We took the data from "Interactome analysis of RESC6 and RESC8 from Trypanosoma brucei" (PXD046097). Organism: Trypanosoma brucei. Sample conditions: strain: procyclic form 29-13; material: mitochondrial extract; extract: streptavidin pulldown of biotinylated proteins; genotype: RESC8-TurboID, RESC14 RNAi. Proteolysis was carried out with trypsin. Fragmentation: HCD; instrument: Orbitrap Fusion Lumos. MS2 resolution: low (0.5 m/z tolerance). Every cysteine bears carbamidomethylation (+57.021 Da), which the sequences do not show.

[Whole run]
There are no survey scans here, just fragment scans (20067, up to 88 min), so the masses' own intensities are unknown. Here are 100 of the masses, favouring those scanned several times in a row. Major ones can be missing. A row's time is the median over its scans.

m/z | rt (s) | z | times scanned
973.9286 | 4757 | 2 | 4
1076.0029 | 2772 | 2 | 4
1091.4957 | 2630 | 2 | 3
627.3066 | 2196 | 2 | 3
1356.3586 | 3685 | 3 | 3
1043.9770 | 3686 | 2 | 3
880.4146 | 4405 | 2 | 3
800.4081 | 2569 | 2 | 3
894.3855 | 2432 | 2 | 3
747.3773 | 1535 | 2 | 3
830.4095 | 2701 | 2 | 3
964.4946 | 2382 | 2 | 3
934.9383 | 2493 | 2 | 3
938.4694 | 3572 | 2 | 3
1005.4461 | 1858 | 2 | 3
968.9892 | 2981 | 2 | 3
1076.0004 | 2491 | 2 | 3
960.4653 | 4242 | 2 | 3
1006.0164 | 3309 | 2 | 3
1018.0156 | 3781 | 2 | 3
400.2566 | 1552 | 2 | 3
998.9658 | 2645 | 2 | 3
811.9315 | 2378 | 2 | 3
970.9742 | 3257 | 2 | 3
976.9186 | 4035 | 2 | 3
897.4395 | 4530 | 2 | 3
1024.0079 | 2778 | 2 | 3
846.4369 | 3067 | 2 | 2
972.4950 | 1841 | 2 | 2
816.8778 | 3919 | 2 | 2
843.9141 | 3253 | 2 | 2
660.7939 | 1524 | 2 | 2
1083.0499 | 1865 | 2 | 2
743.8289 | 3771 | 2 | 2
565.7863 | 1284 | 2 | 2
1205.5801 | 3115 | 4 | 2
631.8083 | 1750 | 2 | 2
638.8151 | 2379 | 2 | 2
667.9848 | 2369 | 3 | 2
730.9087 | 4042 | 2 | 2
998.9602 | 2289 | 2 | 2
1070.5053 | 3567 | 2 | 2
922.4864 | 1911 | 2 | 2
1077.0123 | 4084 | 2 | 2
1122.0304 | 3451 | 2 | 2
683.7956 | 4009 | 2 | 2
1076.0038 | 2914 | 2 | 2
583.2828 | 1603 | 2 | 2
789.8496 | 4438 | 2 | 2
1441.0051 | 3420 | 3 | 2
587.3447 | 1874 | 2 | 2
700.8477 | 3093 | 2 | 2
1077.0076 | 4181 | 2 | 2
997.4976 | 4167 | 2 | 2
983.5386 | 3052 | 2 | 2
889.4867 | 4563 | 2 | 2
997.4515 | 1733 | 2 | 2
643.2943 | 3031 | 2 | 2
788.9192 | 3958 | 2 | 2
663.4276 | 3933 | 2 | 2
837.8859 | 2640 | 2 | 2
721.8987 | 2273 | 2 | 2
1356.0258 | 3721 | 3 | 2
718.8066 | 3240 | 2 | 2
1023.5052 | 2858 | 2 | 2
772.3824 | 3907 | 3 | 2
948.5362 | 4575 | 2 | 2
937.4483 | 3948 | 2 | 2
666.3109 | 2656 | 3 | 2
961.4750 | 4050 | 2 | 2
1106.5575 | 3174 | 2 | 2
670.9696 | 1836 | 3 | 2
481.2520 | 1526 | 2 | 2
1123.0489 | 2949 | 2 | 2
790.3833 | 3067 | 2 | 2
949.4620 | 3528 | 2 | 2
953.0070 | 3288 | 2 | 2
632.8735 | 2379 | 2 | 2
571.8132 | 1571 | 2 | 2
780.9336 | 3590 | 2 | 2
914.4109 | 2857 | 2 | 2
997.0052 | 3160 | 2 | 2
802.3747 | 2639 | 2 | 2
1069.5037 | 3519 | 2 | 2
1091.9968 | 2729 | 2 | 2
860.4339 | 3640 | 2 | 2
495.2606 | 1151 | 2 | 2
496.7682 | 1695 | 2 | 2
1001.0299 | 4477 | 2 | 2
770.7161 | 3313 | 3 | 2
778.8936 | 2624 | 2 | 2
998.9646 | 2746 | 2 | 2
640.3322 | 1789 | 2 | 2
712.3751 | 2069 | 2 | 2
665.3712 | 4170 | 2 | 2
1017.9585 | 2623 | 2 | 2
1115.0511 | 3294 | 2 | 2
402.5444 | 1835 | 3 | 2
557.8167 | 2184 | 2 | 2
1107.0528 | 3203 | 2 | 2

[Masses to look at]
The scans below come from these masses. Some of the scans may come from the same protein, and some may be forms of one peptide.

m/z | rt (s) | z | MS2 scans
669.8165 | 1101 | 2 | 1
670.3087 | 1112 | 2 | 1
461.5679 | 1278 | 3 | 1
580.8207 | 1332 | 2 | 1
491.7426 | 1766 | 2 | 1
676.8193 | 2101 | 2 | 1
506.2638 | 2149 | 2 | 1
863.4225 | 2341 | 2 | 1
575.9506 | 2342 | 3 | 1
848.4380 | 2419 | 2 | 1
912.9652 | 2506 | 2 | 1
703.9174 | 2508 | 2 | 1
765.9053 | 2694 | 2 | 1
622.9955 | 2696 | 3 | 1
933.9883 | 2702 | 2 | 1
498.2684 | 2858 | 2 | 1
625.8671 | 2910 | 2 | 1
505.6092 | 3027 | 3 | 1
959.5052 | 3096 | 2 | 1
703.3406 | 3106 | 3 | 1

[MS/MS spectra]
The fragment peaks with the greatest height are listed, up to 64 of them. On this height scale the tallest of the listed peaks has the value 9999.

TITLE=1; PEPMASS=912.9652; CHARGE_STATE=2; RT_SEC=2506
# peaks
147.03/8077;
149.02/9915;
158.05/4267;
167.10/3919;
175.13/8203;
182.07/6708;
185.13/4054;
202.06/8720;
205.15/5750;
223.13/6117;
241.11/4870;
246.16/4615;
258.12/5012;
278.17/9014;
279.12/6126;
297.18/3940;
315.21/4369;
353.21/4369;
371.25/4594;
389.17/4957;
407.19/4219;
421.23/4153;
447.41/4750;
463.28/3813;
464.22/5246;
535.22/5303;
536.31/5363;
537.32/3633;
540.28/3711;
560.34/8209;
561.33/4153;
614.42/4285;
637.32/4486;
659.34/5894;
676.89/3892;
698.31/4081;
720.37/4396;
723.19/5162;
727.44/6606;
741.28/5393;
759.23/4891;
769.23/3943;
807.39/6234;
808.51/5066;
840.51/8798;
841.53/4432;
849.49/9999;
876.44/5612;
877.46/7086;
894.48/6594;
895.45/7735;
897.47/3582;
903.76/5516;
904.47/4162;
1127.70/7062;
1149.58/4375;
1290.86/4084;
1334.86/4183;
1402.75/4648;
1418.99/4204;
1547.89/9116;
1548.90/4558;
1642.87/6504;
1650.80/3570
ID: TREQVILGTEYAGEMK
P(correct): 0.99
Source protein: phosphoenolpyruvate carboxykinase (ATP) (28H13.455, Q586V2)
Annotated peaks: 147.03 is y1; 241.11 is b2-NH3; 258.12 is b2; 278.17 is y2; 407.19 is y3; 464.22 is y4; 535.22 is y5; 614.42 is b5; 698.31 is y6; 727.44 is b6; 840.51 is b7; 841.53 is b7 13C; 897.47 is b8; 903.76 is parent-H2O²⁺; 1127.70 is b10; 1547.89 is b14; 1548.90 is b14 13C

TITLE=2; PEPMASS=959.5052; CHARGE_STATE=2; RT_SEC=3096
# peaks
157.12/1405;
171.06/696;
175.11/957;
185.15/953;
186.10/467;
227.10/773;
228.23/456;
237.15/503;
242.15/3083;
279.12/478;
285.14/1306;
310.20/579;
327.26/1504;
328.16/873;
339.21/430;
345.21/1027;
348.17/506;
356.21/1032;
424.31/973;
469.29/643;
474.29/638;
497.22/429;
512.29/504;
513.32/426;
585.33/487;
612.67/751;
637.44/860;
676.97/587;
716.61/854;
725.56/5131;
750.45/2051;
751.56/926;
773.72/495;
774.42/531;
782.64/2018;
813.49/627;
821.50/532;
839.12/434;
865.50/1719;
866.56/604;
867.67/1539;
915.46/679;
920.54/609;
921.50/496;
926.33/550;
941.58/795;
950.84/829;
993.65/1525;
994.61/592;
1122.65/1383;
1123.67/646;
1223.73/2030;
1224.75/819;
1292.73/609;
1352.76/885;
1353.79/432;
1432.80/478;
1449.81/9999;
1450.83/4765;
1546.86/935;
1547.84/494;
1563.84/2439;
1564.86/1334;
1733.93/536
ID: AIGLNPETEKDIYEAVR
P(correct): 0.99
Source protein: phosphoenolpyruvate carboxykinase (ATP) (28H13.455, Q586V2)
Annotated peaks: 157.12 is y1-H2O or a2; 175.11 is y1; 185.15 is b2; 242.15 is b3; 327.26 is a4 or y3-H2O; 345.21 is y3; 469.29 is b5; 474.29 is y4; 612.67 is y10²⁺; 637.44 is y5; 676.97 is y11²⁺; 716.61 is y12-H2O²⁺; 725.56 is y12²⁺; 750.45 is y6; 751.56 is y6 13C; 782.64 is y13²⁺; 839.12 is y14²⁺; 865.50 is y7; 866.56 is y7 13C; 867.67 is y15²⁺; 950.84 is parent-H2O²⁺; 993.65 is y8; 994.61 is y8 13C; 1122.65 is y9; 1123.67 is y9 13C; 1223.73 is y10; 1224.75 is y10 13C; 1352.76 is y11; 1353.79 is y11 13C; 1432.80 is y12-NH3; 1449.81 is y12; 1450.83 is y12 13C; 1546.86 is y13-NH3; 1547.84 is y13-NH3 13C; 1563.84 is y13; 1564.86 is y13 13C; 1733.93 is y15

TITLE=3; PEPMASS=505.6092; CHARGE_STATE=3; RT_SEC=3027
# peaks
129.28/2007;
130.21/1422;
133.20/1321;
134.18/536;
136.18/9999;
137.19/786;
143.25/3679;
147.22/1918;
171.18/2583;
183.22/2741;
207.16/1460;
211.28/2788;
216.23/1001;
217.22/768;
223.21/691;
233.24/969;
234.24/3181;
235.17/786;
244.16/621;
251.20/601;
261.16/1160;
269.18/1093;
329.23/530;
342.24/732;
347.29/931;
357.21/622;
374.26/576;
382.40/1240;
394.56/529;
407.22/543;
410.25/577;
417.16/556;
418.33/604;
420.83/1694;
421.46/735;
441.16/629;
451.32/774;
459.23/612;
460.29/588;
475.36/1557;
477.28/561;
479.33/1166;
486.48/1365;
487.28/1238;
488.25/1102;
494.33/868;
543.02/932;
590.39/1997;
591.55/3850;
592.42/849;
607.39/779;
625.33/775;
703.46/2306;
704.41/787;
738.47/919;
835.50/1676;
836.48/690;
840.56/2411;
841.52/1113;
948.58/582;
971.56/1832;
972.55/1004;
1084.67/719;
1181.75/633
ID: VAYPLMHIDGALSK
P(correct): 0.99
Source protein: phosphoenolpyruvate carboxykinase (ATP) (28H13.455, Q586V2)
Annotated peaks: 136.18 is immonium Y; 143.25 is a2; 147.22 is y1; 171.18 is b2; 216.23 is y2-H2O or b4²⁺; 234.24 is y2; 347.29 is y3; 418.33 is y4; 420.83 is y8²⁺; 475.36 is y5; 477.28 is y9-H2O²⁺; 486.48 is y9²⁺; 543.02 is y10²⁺; 590.39 is y6; 591.55 is y11²⁺; 703.46 is y7; 704.41 is y7 13C; 840.56 is y8; 841.52 is y8 13C; 971.56 is y9; 972.55 is y9 13C; 1084.67 is y10; 1181.75 is y11

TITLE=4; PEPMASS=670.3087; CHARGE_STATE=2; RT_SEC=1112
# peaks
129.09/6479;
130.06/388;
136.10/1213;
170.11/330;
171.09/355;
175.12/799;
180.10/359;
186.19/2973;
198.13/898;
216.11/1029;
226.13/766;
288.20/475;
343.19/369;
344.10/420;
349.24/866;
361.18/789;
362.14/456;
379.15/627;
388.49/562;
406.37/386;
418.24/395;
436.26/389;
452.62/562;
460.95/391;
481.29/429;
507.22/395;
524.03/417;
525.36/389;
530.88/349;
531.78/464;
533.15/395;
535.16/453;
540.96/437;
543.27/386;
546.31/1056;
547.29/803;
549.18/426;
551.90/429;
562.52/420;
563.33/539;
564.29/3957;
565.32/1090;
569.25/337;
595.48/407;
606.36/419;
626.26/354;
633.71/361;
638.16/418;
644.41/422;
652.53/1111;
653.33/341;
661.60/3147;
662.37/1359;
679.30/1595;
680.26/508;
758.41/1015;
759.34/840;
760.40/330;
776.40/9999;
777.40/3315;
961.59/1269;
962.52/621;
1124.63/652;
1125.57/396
ID: QSYGKPN(+0.98)GTCAR
P(correct): 0.95
Source protein: 60S ribosomal protein L10, putative (Tb09.211.0110, Q38EC5)
Annotated peaks: 136.10 is immonium Y; 175.12 is y1; 198.13 is b2-H2O; 216.11 is b2; 361.18 is b3-H2O; 379.15 is b3; 418.24 is b4-H2O; 436.26 is b4; 481.29 is y9²⁺; 507.22 is y4; 546.31 is b5-H2O or y5-H2O; 564.29 is y5 or b5; 606.36 is y11²⁺; 644.41 is b6-NH3; 661.60 is parent-H2O²⁺; 679.30 is y6; 680.26 is y6 13C; 758.41 is b7-H2O; 776.40 is y7; 777.40 is y7 13C; 961.59 is y9; 962.52 is y9 13C; 1124.63 is y10; 1125.57 is y10 13C

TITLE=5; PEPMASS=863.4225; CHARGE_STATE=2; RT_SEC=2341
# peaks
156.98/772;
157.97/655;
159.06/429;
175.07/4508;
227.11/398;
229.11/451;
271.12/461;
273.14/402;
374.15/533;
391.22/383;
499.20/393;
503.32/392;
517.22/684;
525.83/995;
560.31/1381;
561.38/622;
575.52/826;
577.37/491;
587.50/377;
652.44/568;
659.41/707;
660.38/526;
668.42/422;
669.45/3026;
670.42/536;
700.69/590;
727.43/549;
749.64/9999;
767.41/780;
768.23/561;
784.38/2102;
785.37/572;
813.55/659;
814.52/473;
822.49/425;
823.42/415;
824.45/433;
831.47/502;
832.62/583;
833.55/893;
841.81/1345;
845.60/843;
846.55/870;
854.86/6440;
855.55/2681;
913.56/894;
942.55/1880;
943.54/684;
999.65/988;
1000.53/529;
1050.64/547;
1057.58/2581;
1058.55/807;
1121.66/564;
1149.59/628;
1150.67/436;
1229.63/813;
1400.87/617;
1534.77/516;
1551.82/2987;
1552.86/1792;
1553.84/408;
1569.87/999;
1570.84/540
ID: RNLIGDDEHVWTDR
P(correct): 0.99
Source protein: phosphoenolpyruvate carboxykinase (ATP) (28H13.455, Q586V2)
Annotated peaks: 175.07 is y1; 271.12 is b2; 273.14 is y2-NH3; 391.22 is y3; 525.83 is b9²⁺; 560.31 is y4-NH3; 561.38 is y4-NH3 13C; 575.52 is b10²⁺; 577.37 is y4; 652.44 is b6-NH3; 659.41 is y5-NH3; 668.42 is b11²⁺; 669.45 is b6; 670.42 is b6 13C; 784.38 is b7; 785.37 is b7 13C; 813.55 is y6; 854.86 is parent-H2O²⁺; 913.56 is b8; 942.55 is y7; 943.54 is y7 13C; 1050.64 is b9; 1057.58 is y8; 1058.55 is y8 13C; 1121.66 is a10; 1149.59 is b10; 1150.67 is b10 13C; 1229.63 is y10; 1534.77 is b13-NH3; 1551.82 is b13; 1552.86 is b13 13C; 1569.87 is y13; 1570.84 is y13 13C

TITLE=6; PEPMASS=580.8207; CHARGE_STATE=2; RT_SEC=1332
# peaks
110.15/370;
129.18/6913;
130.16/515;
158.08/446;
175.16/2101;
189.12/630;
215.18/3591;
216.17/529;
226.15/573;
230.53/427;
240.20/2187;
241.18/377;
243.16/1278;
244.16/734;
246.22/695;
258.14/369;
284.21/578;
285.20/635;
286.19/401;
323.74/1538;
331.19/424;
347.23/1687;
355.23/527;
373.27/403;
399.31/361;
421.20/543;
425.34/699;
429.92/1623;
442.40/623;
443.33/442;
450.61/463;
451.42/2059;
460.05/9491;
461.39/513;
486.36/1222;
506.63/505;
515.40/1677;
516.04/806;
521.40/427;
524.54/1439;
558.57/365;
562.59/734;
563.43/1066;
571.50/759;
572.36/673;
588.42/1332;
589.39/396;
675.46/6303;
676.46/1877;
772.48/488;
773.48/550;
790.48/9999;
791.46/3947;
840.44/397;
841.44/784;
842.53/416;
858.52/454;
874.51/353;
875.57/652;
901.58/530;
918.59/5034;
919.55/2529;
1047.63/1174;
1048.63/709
ID: LEKDSQLTAR
P(correct): 0.99
Source protein: phosphoenolpyruvate carboxykinase (ATP) (28H13.455, Q586V2)
Annotated peaks: 158.08 is y1-NH3; 175.16 is y1; 215.18 is a2; 243.16 is b2; 246.22 is y2; 347.23 is y3; 442.40 is y4-H2O; 460.05 is y8²⁺; 486.36 is b4; 515.40 is y9-H2O²⁺; 524.54 is y9²⁺; 588.42 is y5; 589.39 is y5 13C; 675.46 is y6; 676.46 is y6 13C; 772.48 is y7-H2O; 773.48 is y7-NH3; 790.48 is y7; 791.46 is y7 13C; 901.58 is y8-NH3; 918.59 is y8; 919.55 is y8 13C; 1047.63 is y9; 1048.63 is y9 13C

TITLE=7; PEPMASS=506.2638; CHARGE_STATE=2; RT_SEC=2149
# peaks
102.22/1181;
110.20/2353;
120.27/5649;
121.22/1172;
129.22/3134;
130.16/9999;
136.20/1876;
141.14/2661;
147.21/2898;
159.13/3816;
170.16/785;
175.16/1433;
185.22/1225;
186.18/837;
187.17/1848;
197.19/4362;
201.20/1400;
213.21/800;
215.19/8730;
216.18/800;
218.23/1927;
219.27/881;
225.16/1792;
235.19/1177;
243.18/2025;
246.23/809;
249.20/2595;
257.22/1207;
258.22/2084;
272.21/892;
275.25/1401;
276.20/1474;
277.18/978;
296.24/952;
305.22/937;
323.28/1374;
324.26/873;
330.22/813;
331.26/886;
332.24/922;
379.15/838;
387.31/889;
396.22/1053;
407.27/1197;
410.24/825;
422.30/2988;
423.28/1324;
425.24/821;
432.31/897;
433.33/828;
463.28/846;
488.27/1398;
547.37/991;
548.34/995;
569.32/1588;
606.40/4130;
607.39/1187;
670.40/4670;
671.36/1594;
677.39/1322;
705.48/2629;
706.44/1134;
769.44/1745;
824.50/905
ID: ELVTM(+15.99)FQK
P(correct): 0.99
Source protein: phosphoenolpyruvate carboxykinase (ATP) (28H13.455, Q586V2)
Annotated peaks: 120.27 is immonium F; 129.22 is y1-H2O; 130.16 is y1-NH3; 147.21 is y1; 215.19 is a2; 225.16 is b2-H2O; 243.18 is b2; 257.22 is y2-H2O; 258.22 is y2-NH3; 275.25 is y2; 422.30 is y3; 425.24 is b4-H2O; 569.32 is y4; 670.40 is y5; 671.36 is y5 13C; 769.44 is y6

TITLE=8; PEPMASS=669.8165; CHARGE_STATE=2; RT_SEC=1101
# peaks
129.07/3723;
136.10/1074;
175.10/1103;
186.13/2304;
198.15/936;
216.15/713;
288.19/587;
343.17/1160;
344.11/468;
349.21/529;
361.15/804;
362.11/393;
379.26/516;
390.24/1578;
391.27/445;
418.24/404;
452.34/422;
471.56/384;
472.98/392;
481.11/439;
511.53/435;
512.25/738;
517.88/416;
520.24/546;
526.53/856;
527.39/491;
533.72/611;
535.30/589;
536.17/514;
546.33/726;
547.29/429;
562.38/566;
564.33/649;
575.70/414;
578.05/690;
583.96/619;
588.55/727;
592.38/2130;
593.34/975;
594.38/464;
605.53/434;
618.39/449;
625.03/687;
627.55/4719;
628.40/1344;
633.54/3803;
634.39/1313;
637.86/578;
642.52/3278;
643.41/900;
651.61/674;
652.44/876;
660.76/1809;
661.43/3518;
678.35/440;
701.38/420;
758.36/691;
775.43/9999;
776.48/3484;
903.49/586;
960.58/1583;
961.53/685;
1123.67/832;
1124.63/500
Compared with scan 4, this peptide measures about 0.98 Da lighter. The peaks in common include that scan's b2, b3 and y1.
ID: QSYGKPNGTCAR
P(correct): 0.99
Source protein: 60S ribosomal protein L10, putative (Tb09.211.0110, Q38EC5)
Annotated peaks: 136.10 is immonium Y; 175.10 is y1; 198.15 is b2-H2O; 216.15 is b2; 361.15 is b3-H2O; 379.26 is b3; 418.24 is b4-H2O; 452.34 is y8²⁺; 562.38 is y10²⁺; 660.76 is parent-H2O²⁺; 678.35 is y6; 775.43 is y7; 776.48 is y7 13C; 903.49 is y8; 960.58 is y9; 961.53 is y9 13C; 1123.67 is y10; 1124.63 is y10 13C

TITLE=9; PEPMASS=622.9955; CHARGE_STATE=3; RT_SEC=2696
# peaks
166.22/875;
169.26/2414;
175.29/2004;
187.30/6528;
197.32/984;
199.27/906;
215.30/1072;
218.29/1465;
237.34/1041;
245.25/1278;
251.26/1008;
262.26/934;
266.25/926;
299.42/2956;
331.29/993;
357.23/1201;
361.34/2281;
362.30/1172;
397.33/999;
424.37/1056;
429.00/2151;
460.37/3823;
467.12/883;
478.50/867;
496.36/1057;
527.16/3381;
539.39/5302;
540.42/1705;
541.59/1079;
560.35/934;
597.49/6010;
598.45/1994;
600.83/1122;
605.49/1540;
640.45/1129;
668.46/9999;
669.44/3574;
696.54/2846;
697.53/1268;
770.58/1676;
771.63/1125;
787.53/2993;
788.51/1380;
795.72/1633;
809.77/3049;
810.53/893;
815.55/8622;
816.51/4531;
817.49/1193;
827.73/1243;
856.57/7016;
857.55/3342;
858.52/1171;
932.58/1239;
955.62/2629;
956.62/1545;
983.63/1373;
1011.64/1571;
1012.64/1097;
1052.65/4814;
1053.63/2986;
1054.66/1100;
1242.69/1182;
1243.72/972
ID: RAPVDEFPVCVHVVSR
P(correct): 0.99
Source protein: 60S ribosomal protein L10, putative (Tb09.211.0110, Q38EC5)
Annotated peaks: 175.29 is y1; 245.25 is y2-NH3; 262.26 is y2; 299.42 is y5²⁺; 361.34 is y3; 424.37 is b4; 429.00 is y7²⁺; 460.37 is y4; 478.50 is y8²⁺; 527.16 is y9²⁺; 539.39 is b5; 540.42 is b5 13C; 597.49 is y5; 598.45 is y5 13C; 640.45 is a6; 668.46 is b6; 669.44 is b6 13C; 696.54 is y6; 697.53 is y6 13C; 787.53 is a7; 815.55 is b7; 816.51 is b7 13C; 856.57 is y7; 857.55 is y7 13C; 955.62 is y8; 956.62 is y8 13C; 1011.64 is b9; 1012.64 is b9 13C; 1052.65 is y9; 1053.63 is y9 13C

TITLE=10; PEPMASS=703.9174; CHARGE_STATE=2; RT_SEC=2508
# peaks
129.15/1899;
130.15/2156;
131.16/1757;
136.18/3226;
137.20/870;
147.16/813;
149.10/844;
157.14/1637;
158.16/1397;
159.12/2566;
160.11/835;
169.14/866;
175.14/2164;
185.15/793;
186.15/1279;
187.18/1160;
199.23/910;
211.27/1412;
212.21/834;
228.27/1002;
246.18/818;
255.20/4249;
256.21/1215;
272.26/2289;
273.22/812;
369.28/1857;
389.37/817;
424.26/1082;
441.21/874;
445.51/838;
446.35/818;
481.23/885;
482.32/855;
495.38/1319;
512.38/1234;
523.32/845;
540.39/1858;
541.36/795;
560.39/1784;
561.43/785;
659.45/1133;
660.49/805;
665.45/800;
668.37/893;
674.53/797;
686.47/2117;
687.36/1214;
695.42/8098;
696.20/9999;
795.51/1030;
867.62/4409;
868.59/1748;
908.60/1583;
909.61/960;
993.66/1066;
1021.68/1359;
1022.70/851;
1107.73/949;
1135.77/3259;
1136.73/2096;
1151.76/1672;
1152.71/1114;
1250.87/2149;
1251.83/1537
ID: RVANVPASLLNPR
P(correct): 0.99
Source protein: phosphoenolpyruvate carboxykinase (ATP) (28H13.455, Q586V2)
Annotated peaks: 129.15 is a1; 157.14 is y1-H2O; 175.14 is y1; 228.27 is a2; 255.20 is y2-NH3; 272.26 is y2; 369.28 is y3-NH3; 424.26 is b4-NH3; 441.21 is b4; 512.38 is a5; 523.32 is b5-NH3; 540.39 is b5; 541.36 is b5 13C; 795.51 is b8; 867.62 is y8; 868.59 is y8 13C; 908.60 is b9; 909.61 is b9 13C; 1021.68 is b10; 1022.70 is b10 13C; 1107.73 is a11; 1135.77 is b11; 1136.73 is b11 13C; 1151.76 is y11; 1152.71 is y11 13C; 1250.87 is y12; 1251.83 is y12 13C

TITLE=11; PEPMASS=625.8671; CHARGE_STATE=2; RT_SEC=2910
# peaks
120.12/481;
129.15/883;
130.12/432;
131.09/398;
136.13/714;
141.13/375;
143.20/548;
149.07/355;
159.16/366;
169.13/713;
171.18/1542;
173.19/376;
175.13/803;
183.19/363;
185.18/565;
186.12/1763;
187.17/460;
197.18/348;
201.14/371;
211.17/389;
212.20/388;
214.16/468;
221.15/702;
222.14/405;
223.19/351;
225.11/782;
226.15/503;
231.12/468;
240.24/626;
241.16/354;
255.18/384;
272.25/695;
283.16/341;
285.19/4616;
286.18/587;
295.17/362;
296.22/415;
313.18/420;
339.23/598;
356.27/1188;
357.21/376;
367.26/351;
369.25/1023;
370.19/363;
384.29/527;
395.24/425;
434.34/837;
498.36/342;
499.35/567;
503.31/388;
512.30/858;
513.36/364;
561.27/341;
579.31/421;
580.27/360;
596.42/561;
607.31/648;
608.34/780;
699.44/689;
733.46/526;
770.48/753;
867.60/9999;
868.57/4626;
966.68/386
Compared with scan 10, the neutral mass is about 156.10 Da lighter. The peaks in common include that scan's y1, y2 and y8. Shifted by that mass: that scan's b4 to 285.19 (b3 here), b5 to 384.29 (b4 here).
ID: VANVPASLLNPR
P(correct): 0.99
Source protein: phosphoenolpyruvate carboxykinase (ATP) (28H13.455, Q586V2)
Annotated peaks: 143.20 is a2; 171.18 is b2; 175.13 is y1; 255.18 is y2-NH3; 272.25 is y2; 285.19 is b3; 356.27 is a4; 367.26 is b4-NH3; 369.25 is y3-NH3; 370.19 is y3-NH3 13C; 384.29 is b4; 434.34 is y8²⁺; 499.35 is y4; 699.44 is y6; 770.48 is y7; 867.60 is y8; 868.57 is y8 13C; 966.68 is y9

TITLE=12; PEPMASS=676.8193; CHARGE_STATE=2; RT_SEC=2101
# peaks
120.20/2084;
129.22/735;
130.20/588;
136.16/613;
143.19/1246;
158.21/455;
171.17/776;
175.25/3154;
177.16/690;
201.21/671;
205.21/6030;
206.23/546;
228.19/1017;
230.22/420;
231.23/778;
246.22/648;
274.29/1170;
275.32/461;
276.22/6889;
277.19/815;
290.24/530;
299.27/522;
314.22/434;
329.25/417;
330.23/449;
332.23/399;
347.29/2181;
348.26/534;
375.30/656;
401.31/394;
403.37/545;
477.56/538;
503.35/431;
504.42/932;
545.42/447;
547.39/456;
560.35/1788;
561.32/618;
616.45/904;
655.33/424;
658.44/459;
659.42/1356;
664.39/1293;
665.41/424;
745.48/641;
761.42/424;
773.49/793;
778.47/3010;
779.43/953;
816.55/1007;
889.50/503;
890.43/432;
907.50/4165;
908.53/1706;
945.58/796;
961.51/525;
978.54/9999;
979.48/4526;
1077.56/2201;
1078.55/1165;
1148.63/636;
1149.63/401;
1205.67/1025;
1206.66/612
ID: FGAVAENCTLDR
P(correct): 0.99
Source protein: phosphoenolpyruvate carboxykinase (ATP) (28H13.455, Q586V2)
Annotated peaks: 158.21 is y1-NH3; 175.25 is y1; 177.16 is a2; 205.21 is b2; 276.22 is b3; 290.24 is y2; 347.29 is a4; 375.30 is b4; 403.37 is y3; 504.42 is y4; 547.39 is a6; 664.39 is y5; 665.41 is y5 13C; 761.42 is y6-NH3; 778.47 is y6; 779.43 is y6 13C; 889.50 is y7-H2O; 907.50 is y7; 908.53 is y7 13C; 961.51 is y8-NH3; 978.54 is y8; 979.48 is y8 13C; 1077.56 is y9; 1078.55 is y9 13C; 1148.63 is y10; 1149.63 is y10 13C; 1205.67 is y11; 1206.66 is y11 13C

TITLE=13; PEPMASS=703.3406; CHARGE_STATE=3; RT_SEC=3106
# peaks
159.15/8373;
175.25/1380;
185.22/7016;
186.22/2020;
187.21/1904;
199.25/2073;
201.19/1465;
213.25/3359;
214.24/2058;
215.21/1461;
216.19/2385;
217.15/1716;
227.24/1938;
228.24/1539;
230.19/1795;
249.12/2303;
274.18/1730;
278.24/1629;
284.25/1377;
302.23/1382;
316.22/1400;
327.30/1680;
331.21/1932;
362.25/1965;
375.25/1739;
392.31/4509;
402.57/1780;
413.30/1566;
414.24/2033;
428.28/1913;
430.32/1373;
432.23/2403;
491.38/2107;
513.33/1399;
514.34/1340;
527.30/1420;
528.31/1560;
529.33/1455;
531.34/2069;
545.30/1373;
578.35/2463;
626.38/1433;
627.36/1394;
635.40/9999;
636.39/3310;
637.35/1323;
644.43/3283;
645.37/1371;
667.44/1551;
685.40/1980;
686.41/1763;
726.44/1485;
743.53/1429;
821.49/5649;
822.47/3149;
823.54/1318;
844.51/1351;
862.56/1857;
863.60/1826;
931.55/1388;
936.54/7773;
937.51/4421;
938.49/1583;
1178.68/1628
ID: IVNTTDVTDNVDWGSVNMK
P(correct): 0.99
Source protein: phosphoenolpyruvate carboxykinase (ATP) (28H13.455, Q586V2)
Annotated peaks: 159.15 is immonium W; 185.22 is a2; 213.25 is b2; 278.24 is y2; 327.30 is b3; 375.25 is y3-NH3; 392.31 is y3; 428.28 is b4; 491.38 is y4; 528.31 is b10-H2O²⁺; 578.35 is y5; 626.38 is b6-H2O; 635.40 is y6; 636.39 is y6 13C; 644.43 is b6 or b12²⁺; 726.44 is b7-NH3; 743.53 is b7; 821.49 is y7; 822.47 is y7 13C; 844.51 is b8; 936.54 is y8; 937.51 is y8 13C

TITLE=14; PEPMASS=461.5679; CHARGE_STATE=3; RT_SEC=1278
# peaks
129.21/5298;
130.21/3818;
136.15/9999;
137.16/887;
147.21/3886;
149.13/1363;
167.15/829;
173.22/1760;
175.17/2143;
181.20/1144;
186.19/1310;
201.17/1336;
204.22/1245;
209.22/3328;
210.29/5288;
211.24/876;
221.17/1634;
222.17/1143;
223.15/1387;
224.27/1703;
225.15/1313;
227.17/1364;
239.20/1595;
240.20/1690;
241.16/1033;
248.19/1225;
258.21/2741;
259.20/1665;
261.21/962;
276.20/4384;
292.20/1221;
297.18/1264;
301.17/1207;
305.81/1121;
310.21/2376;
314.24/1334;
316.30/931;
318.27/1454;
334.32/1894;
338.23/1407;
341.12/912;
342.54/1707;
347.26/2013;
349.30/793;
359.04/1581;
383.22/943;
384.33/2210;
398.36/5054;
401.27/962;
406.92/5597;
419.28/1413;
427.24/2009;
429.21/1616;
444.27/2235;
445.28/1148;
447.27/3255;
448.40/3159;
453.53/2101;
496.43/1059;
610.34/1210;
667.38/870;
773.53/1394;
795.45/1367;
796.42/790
ID: HATHYGQQLAEK
P(correct): 0.99
Source protein: phosphoenolpyruvate carboxykinase (ATP) (28H13.455, Q586V2)
Annotated peaks: 129.21 is y1-H2O; 136.15 is immonium Y; 147.21 is y1; 181.20 is a2; 209.22 is b2; 224.27 is b4²⁺; 258.21 is y2-H2O; 276.20 is y2; 292.20 is b3-H2O; 305.81 is b5²⁺; 310.21 is b3; 334.32 is b6²⁺; 347.26 is y3; 398.36 is b7²⁺; 419.28 is a4; 447.27 is b4; 610.34 is b5; 667.38 is b6; 773.53 is y7; 795.45 is b7; 796.42 is b7 13C

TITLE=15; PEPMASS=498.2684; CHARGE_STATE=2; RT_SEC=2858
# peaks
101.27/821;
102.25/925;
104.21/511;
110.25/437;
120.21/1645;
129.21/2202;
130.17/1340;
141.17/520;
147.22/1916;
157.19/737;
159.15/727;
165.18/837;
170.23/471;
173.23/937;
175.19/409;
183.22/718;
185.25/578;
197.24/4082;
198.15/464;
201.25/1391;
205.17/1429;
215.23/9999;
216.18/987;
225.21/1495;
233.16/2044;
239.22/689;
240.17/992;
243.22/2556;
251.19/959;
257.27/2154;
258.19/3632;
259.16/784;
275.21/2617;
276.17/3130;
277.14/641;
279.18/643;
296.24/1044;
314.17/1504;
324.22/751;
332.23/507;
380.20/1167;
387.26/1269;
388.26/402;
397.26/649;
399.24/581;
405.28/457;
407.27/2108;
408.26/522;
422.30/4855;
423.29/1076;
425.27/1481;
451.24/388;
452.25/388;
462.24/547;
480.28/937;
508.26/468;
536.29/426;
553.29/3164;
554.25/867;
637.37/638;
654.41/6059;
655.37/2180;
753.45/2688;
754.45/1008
Relative to scan 7, this peptide measures about 15.99 Da lighter. Recurring here: that scan's b2, y1, y2 and y3. Moved by the same mass: scan 7's y4 to 553.29, y5 to 654.41, y6 to 753.45.
ID: ELVTMFQK
P(correct): 0.99
Source protein: phosphoenolpyruvate carboxykinase (ATP) (28H13.455, Q586V2)
Annotated peaks: 102.25 is a1; 104.21 is immonium M; 120.21 is immonium F; 147.22 is y1; 215.23 is a2; 225.21 is b2-H2O; 243.22 is b2; 257.27 is y2-H2O; 258.19 is y2-NH3; 275.21 is y2; 314.17 is a3; 324.22 is b3-H2O; 405.28 is y3-NH3; 422.30 is y3; 423.29 is y3 13C; 425.27 is b4-H2O; 536.29 is y4-NH3; 553.29 is y4; 554.25 is y4 13C; 637.37 is y5-NH3; 654.41 is y5; 655.37 is y5 13C; 753.45 is y6; 754.45 is y6 13C

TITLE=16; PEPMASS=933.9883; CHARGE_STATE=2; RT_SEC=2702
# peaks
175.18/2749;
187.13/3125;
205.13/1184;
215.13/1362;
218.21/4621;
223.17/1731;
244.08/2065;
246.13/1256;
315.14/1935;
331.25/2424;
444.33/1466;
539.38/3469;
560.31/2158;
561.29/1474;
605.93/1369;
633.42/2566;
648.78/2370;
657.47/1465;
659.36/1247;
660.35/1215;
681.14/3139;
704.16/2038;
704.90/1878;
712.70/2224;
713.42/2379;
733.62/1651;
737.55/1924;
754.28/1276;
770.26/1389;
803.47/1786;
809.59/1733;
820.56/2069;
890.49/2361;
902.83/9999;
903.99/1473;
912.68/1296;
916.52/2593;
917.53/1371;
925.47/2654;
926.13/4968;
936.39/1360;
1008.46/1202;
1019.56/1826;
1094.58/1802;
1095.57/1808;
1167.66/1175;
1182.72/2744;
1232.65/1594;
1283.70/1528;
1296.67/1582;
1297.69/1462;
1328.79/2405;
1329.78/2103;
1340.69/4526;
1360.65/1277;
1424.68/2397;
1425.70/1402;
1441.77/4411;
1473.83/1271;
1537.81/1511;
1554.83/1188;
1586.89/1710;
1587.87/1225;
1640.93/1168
ID: RAPVDEFPVCVHVVSR
P(correct): 0.90
Source protein: 60S ribosomal protein L10, putative (Tb09.211.0110, Q38EC5)
Annotated peaks: 175.18 is y1; 539.38 is b5; 820.56 is y14²⁺; 912.68 is b8; 1182.72 is y10-NH3; 1328.79 is y11; 1329.78 is y11 13C

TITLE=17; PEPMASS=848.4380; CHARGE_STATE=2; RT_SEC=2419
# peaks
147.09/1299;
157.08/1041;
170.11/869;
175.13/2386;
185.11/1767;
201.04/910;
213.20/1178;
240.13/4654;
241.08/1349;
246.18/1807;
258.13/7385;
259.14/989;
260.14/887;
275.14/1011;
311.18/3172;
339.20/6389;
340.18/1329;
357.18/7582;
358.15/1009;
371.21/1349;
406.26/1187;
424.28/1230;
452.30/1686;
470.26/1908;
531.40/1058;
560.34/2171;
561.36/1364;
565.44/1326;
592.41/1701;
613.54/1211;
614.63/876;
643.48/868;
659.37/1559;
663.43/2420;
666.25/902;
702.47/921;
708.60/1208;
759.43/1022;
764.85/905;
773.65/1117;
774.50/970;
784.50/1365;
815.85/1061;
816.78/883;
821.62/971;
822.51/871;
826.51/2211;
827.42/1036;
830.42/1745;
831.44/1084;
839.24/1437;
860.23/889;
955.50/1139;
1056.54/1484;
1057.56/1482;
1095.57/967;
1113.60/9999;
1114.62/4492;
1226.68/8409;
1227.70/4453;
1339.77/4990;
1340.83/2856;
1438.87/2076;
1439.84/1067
ID: EQVILGTEYAGEMKK
P(correct): 0.99
Source protein: phosphoenolpyruvate carboxykinase (ATP) (28H13.455, Q586V2)
Annotated peaks: 147.09 is y1; 240.13 is b2-H2O; 258.13 is b2; 275.14 is y2; 339.20 is b3-H2O; 357.18 is b3; 358.15 is b3 13C; 406.26 is y3; 452.30 is b4-H2O; 470.26 is b4; 565.44 is b5-H2O; 592.41 is y5; 663.43 is y6; 826.51 is y7; 827.42 is y7 13C; 955.50 is y8; 1056.54 is y9; 1095.57 is y10-H2O; 1113.60 is y10; 1114.62 is y10 13C; 1226.68 is y11; 1227.70 is y11 13C; 1339.77 is y12; 1340.83 is y12 13C; 1438.87 is y13; 1439.84 is y13 13C

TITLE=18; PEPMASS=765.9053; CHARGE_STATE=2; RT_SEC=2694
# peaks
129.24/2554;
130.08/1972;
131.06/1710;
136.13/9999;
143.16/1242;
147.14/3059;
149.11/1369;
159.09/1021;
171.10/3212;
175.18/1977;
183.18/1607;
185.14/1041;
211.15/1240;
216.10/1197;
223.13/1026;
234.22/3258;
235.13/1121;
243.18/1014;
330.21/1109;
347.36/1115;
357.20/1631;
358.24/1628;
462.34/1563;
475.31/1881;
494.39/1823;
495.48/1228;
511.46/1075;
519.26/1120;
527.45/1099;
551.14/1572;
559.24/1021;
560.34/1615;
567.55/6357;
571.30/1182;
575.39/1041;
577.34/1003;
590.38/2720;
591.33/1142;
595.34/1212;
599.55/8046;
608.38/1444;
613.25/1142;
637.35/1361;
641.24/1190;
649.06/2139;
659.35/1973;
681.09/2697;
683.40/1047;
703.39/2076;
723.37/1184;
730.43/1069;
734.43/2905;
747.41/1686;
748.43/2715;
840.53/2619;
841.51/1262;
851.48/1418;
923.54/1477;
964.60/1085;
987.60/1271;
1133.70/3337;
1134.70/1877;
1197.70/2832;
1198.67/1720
Relative to scan 3, the neutral mass is about 15.99 Da heavier. The peaks in common include that scan's b2, y1, y2, y3, y5, y6, y7 and y8. Shifted by that mass, divided by the ion's charge: scan 3's y9 to 987.60, y9²⁺ to 494.39, y11 to 1197.70, y11²⁺ to 599.55.
ID: VAYPLM(+15.99)HIDGALSK
P(correct): 0.99
Source protein: phosphoenolpyruvate carboxykinase (ATP) (28H13.455, Q586V2)
Annotated peaks: 129.24 is y1-H2O; 136.13 is immonium Y; 143.16 is a2; 147.14 is y1; 171.10 is b2; 234.22 is y2; 330.21 is y3-NH3; 347.36 is y3; 475.31 is y5; 494.39 is y9²⁺; 590.38 is y6; 591.33 is y6 13C; 599.55 is y11²⁺; 681.09 is y12²⁺; 703.39 is y7; 840.53 is y8; 841.51 is y8 13C; 923.54 is b8-H2O; 987.60 is y9; 1197.70 is y11; 1198.67 is y11 13C

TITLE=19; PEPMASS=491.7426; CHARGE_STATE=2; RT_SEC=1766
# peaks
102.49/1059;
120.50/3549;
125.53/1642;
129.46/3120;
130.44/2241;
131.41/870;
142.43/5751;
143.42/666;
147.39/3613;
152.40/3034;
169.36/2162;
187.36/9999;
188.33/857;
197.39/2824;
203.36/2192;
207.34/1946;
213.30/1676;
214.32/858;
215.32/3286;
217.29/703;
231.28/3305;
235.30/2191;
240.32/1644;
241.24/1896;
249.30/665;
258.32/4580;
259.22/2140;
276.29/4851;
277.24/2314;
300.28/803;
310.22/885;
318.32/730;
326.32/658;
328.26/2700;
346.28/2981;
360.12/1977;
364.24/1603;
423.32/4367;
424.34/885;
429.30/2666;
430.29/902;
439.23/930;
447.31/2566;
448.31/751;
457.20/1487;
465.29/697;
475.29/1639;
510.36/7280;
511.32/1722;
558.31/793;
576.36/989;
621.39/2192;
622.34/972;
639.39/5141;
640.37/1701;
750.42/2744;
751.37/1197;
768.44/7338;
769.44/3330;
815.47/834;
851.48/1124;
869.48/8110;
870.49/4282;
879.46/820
ID: LTEESFEK
P(correct): 0.99
Source protein: phosphoenolpyruvate carboxykinase (ATP) (28H13.455, Q586V2)
Annotated peaks: 147.39 is y1; 187.36 is a2; 215.32 is b2; 276.29 is y2; 326.32 is b3-H2O; 423.32 is y3; 424.34 is y3 13C; 510.36 is y4; 511.32 is y4 13C; 621.39 is y5-H2O; 639.39 is y5; 640.37 is y5 13C; 750.42 is y6-H2O; 768.44 is y6; 769.44 is y6 13C; 851.48 is y7-H2O; 869.48 is y7; 870.49 is y7 13C

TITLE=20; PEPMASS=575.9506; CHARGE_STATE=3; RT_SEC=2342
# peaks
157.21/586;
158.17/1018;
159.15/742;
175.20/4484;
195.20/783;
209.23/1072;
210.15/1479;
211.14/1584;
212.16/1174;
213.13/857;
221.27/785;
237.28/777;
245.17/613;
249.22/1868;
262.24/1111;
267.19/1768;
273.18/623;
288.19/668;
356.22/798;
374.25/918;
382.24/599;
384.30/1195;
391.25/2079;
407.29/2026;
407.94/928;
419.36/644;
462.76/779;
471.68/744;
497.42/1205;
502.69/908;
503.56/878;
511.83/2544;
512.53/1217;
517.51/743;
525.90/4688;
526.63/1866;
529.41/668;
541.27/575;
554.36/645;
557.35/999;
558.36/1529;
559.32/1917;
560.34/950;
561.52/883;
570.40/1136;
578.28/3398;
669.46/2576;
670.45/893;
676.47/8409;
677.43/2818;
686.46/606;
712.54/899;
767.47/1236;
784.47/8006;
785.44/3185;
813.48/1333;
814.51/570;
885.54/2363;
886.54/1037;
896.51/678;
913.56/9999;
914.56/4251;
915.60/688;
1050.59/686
Same neutral mass as scan 5, at another charge and at about the same time. Shared peaks include scan 5's b6, b7, b8, b9, b9²⁺, y1, y3 and y6.
ID: RNLIGDDEHVWTDR
P(correct): 0.99
Source protein: phosphoenolpyruvate carboxykinase (ATP) (28H13.455, Q586V2)
Annotated peaks: 157.21 is y1-H2O; 158.17 is y1-NH3; 175.20 is y1; 249.22 is b4²⁺; 273.18 is y2-NH3; 356.22 is a3; 374.25 is y3-NH3; 384.30 is b3; 391.25 is y3; 407.29 is y6²⁺; 462.76 is y7-H2O²⁺; 471.68 is y7²⁺; 497.42 is b4; 525.90 is b9²⁺; 529.41 is y8²⁺; 554.36 is b5; 559.32 is y4-H2O; 570.40 is parent-H2O³⁺; 669.46 is b6; 670.45 is b6 13C; 676.47 is y5; 677.43 is y5 13C; 767.47 is b13-H2O²⁺ or b7-NH3; 784.47 is b7; 813.48 is y6; 814.51 is y6 13C; 896.51 is b8-NH3; 913.56 is b8; 914.56 is b8 13C; 1050.59 is b9

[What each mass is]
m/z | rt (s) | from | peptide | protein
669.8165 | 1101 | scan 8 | QSYGKPNGTCAR | 60S ribosomal protein L10, putative (Q38EC5)
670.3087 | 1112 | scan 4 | QSYGKPN(+0.98)GTCAR | 60S ribosomal protein L10, putative (Q38EC5)
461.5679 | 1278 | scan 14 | HATHYGQQLAEK | 28H13.455
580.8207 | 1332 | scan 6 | LEKDSQLTAR | 28H13.455
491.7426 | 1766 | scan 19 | LTEESFEK | 28H13.455
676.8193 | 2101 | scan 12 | FGAVAENCTLDR | 28H13.455
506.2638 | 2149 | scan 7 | ELVTM(+15.99)FQK | 28H13.455
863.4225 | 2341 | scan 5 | RNLIGDDEHVWTDR | 28H13.455
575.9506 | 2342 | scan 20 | RNLIGDDEHVWTDR | 28H13.455
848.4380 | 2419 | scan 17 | EQVILGTEYAGEMKK | 28H13.455
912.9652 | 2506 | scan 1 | TREQVILGTEYAGEMK | 28H13.455
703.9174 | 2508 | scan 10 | RVANVPASLLNPR | 28H13.455
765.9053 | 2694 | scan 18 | VAYPLM(+15.99)HIDGALSK | 28H13.455
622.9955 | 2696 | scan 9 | RAPVDEFPVCVHVVSR | 60S ribosomal protein L10, putative (Q38EC5)
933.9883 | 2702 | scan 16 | RAPVDEFPVCVHVVSR | 60S ribosomal protein L10, putative (Q38EC5)
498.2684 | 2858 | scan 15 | ELVTMFQK | 28H13.455
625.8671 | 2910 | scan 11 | VANVPASLLNPR | 28H13.455
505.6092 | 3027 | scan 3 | VAYPLMHIDGALSK | 28H13.455
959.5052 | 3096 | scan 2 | AIGLNPETEKDIYEAVR | 28H13.455
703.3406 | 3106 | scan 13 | IVNTTDVTDNVDWGSVNMK | 28H13.455

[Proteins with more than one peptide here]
- Scans 1, 2, 3, 5, 6, 7, 10, 11, 12, 13, 14, 15, 17, 18, 19 and 20: 13 peptides of phosphoenolpyruvate carboxykinase (ATP) (28H13.455, Q586V2). These scans cover residues 21-30, 50-76, 170-186, 236-249, 262-290, 308-321, 391-402, 464-476 and 491-498 of its 525 residues.
- Scans 4, 8, 9 and 16: 2 peptides of 60S ribosomal protein L10, putative (Tb09.211.0110, Q38EC5). These scans cover residues 40-55 and 117-128 of its 213 residues.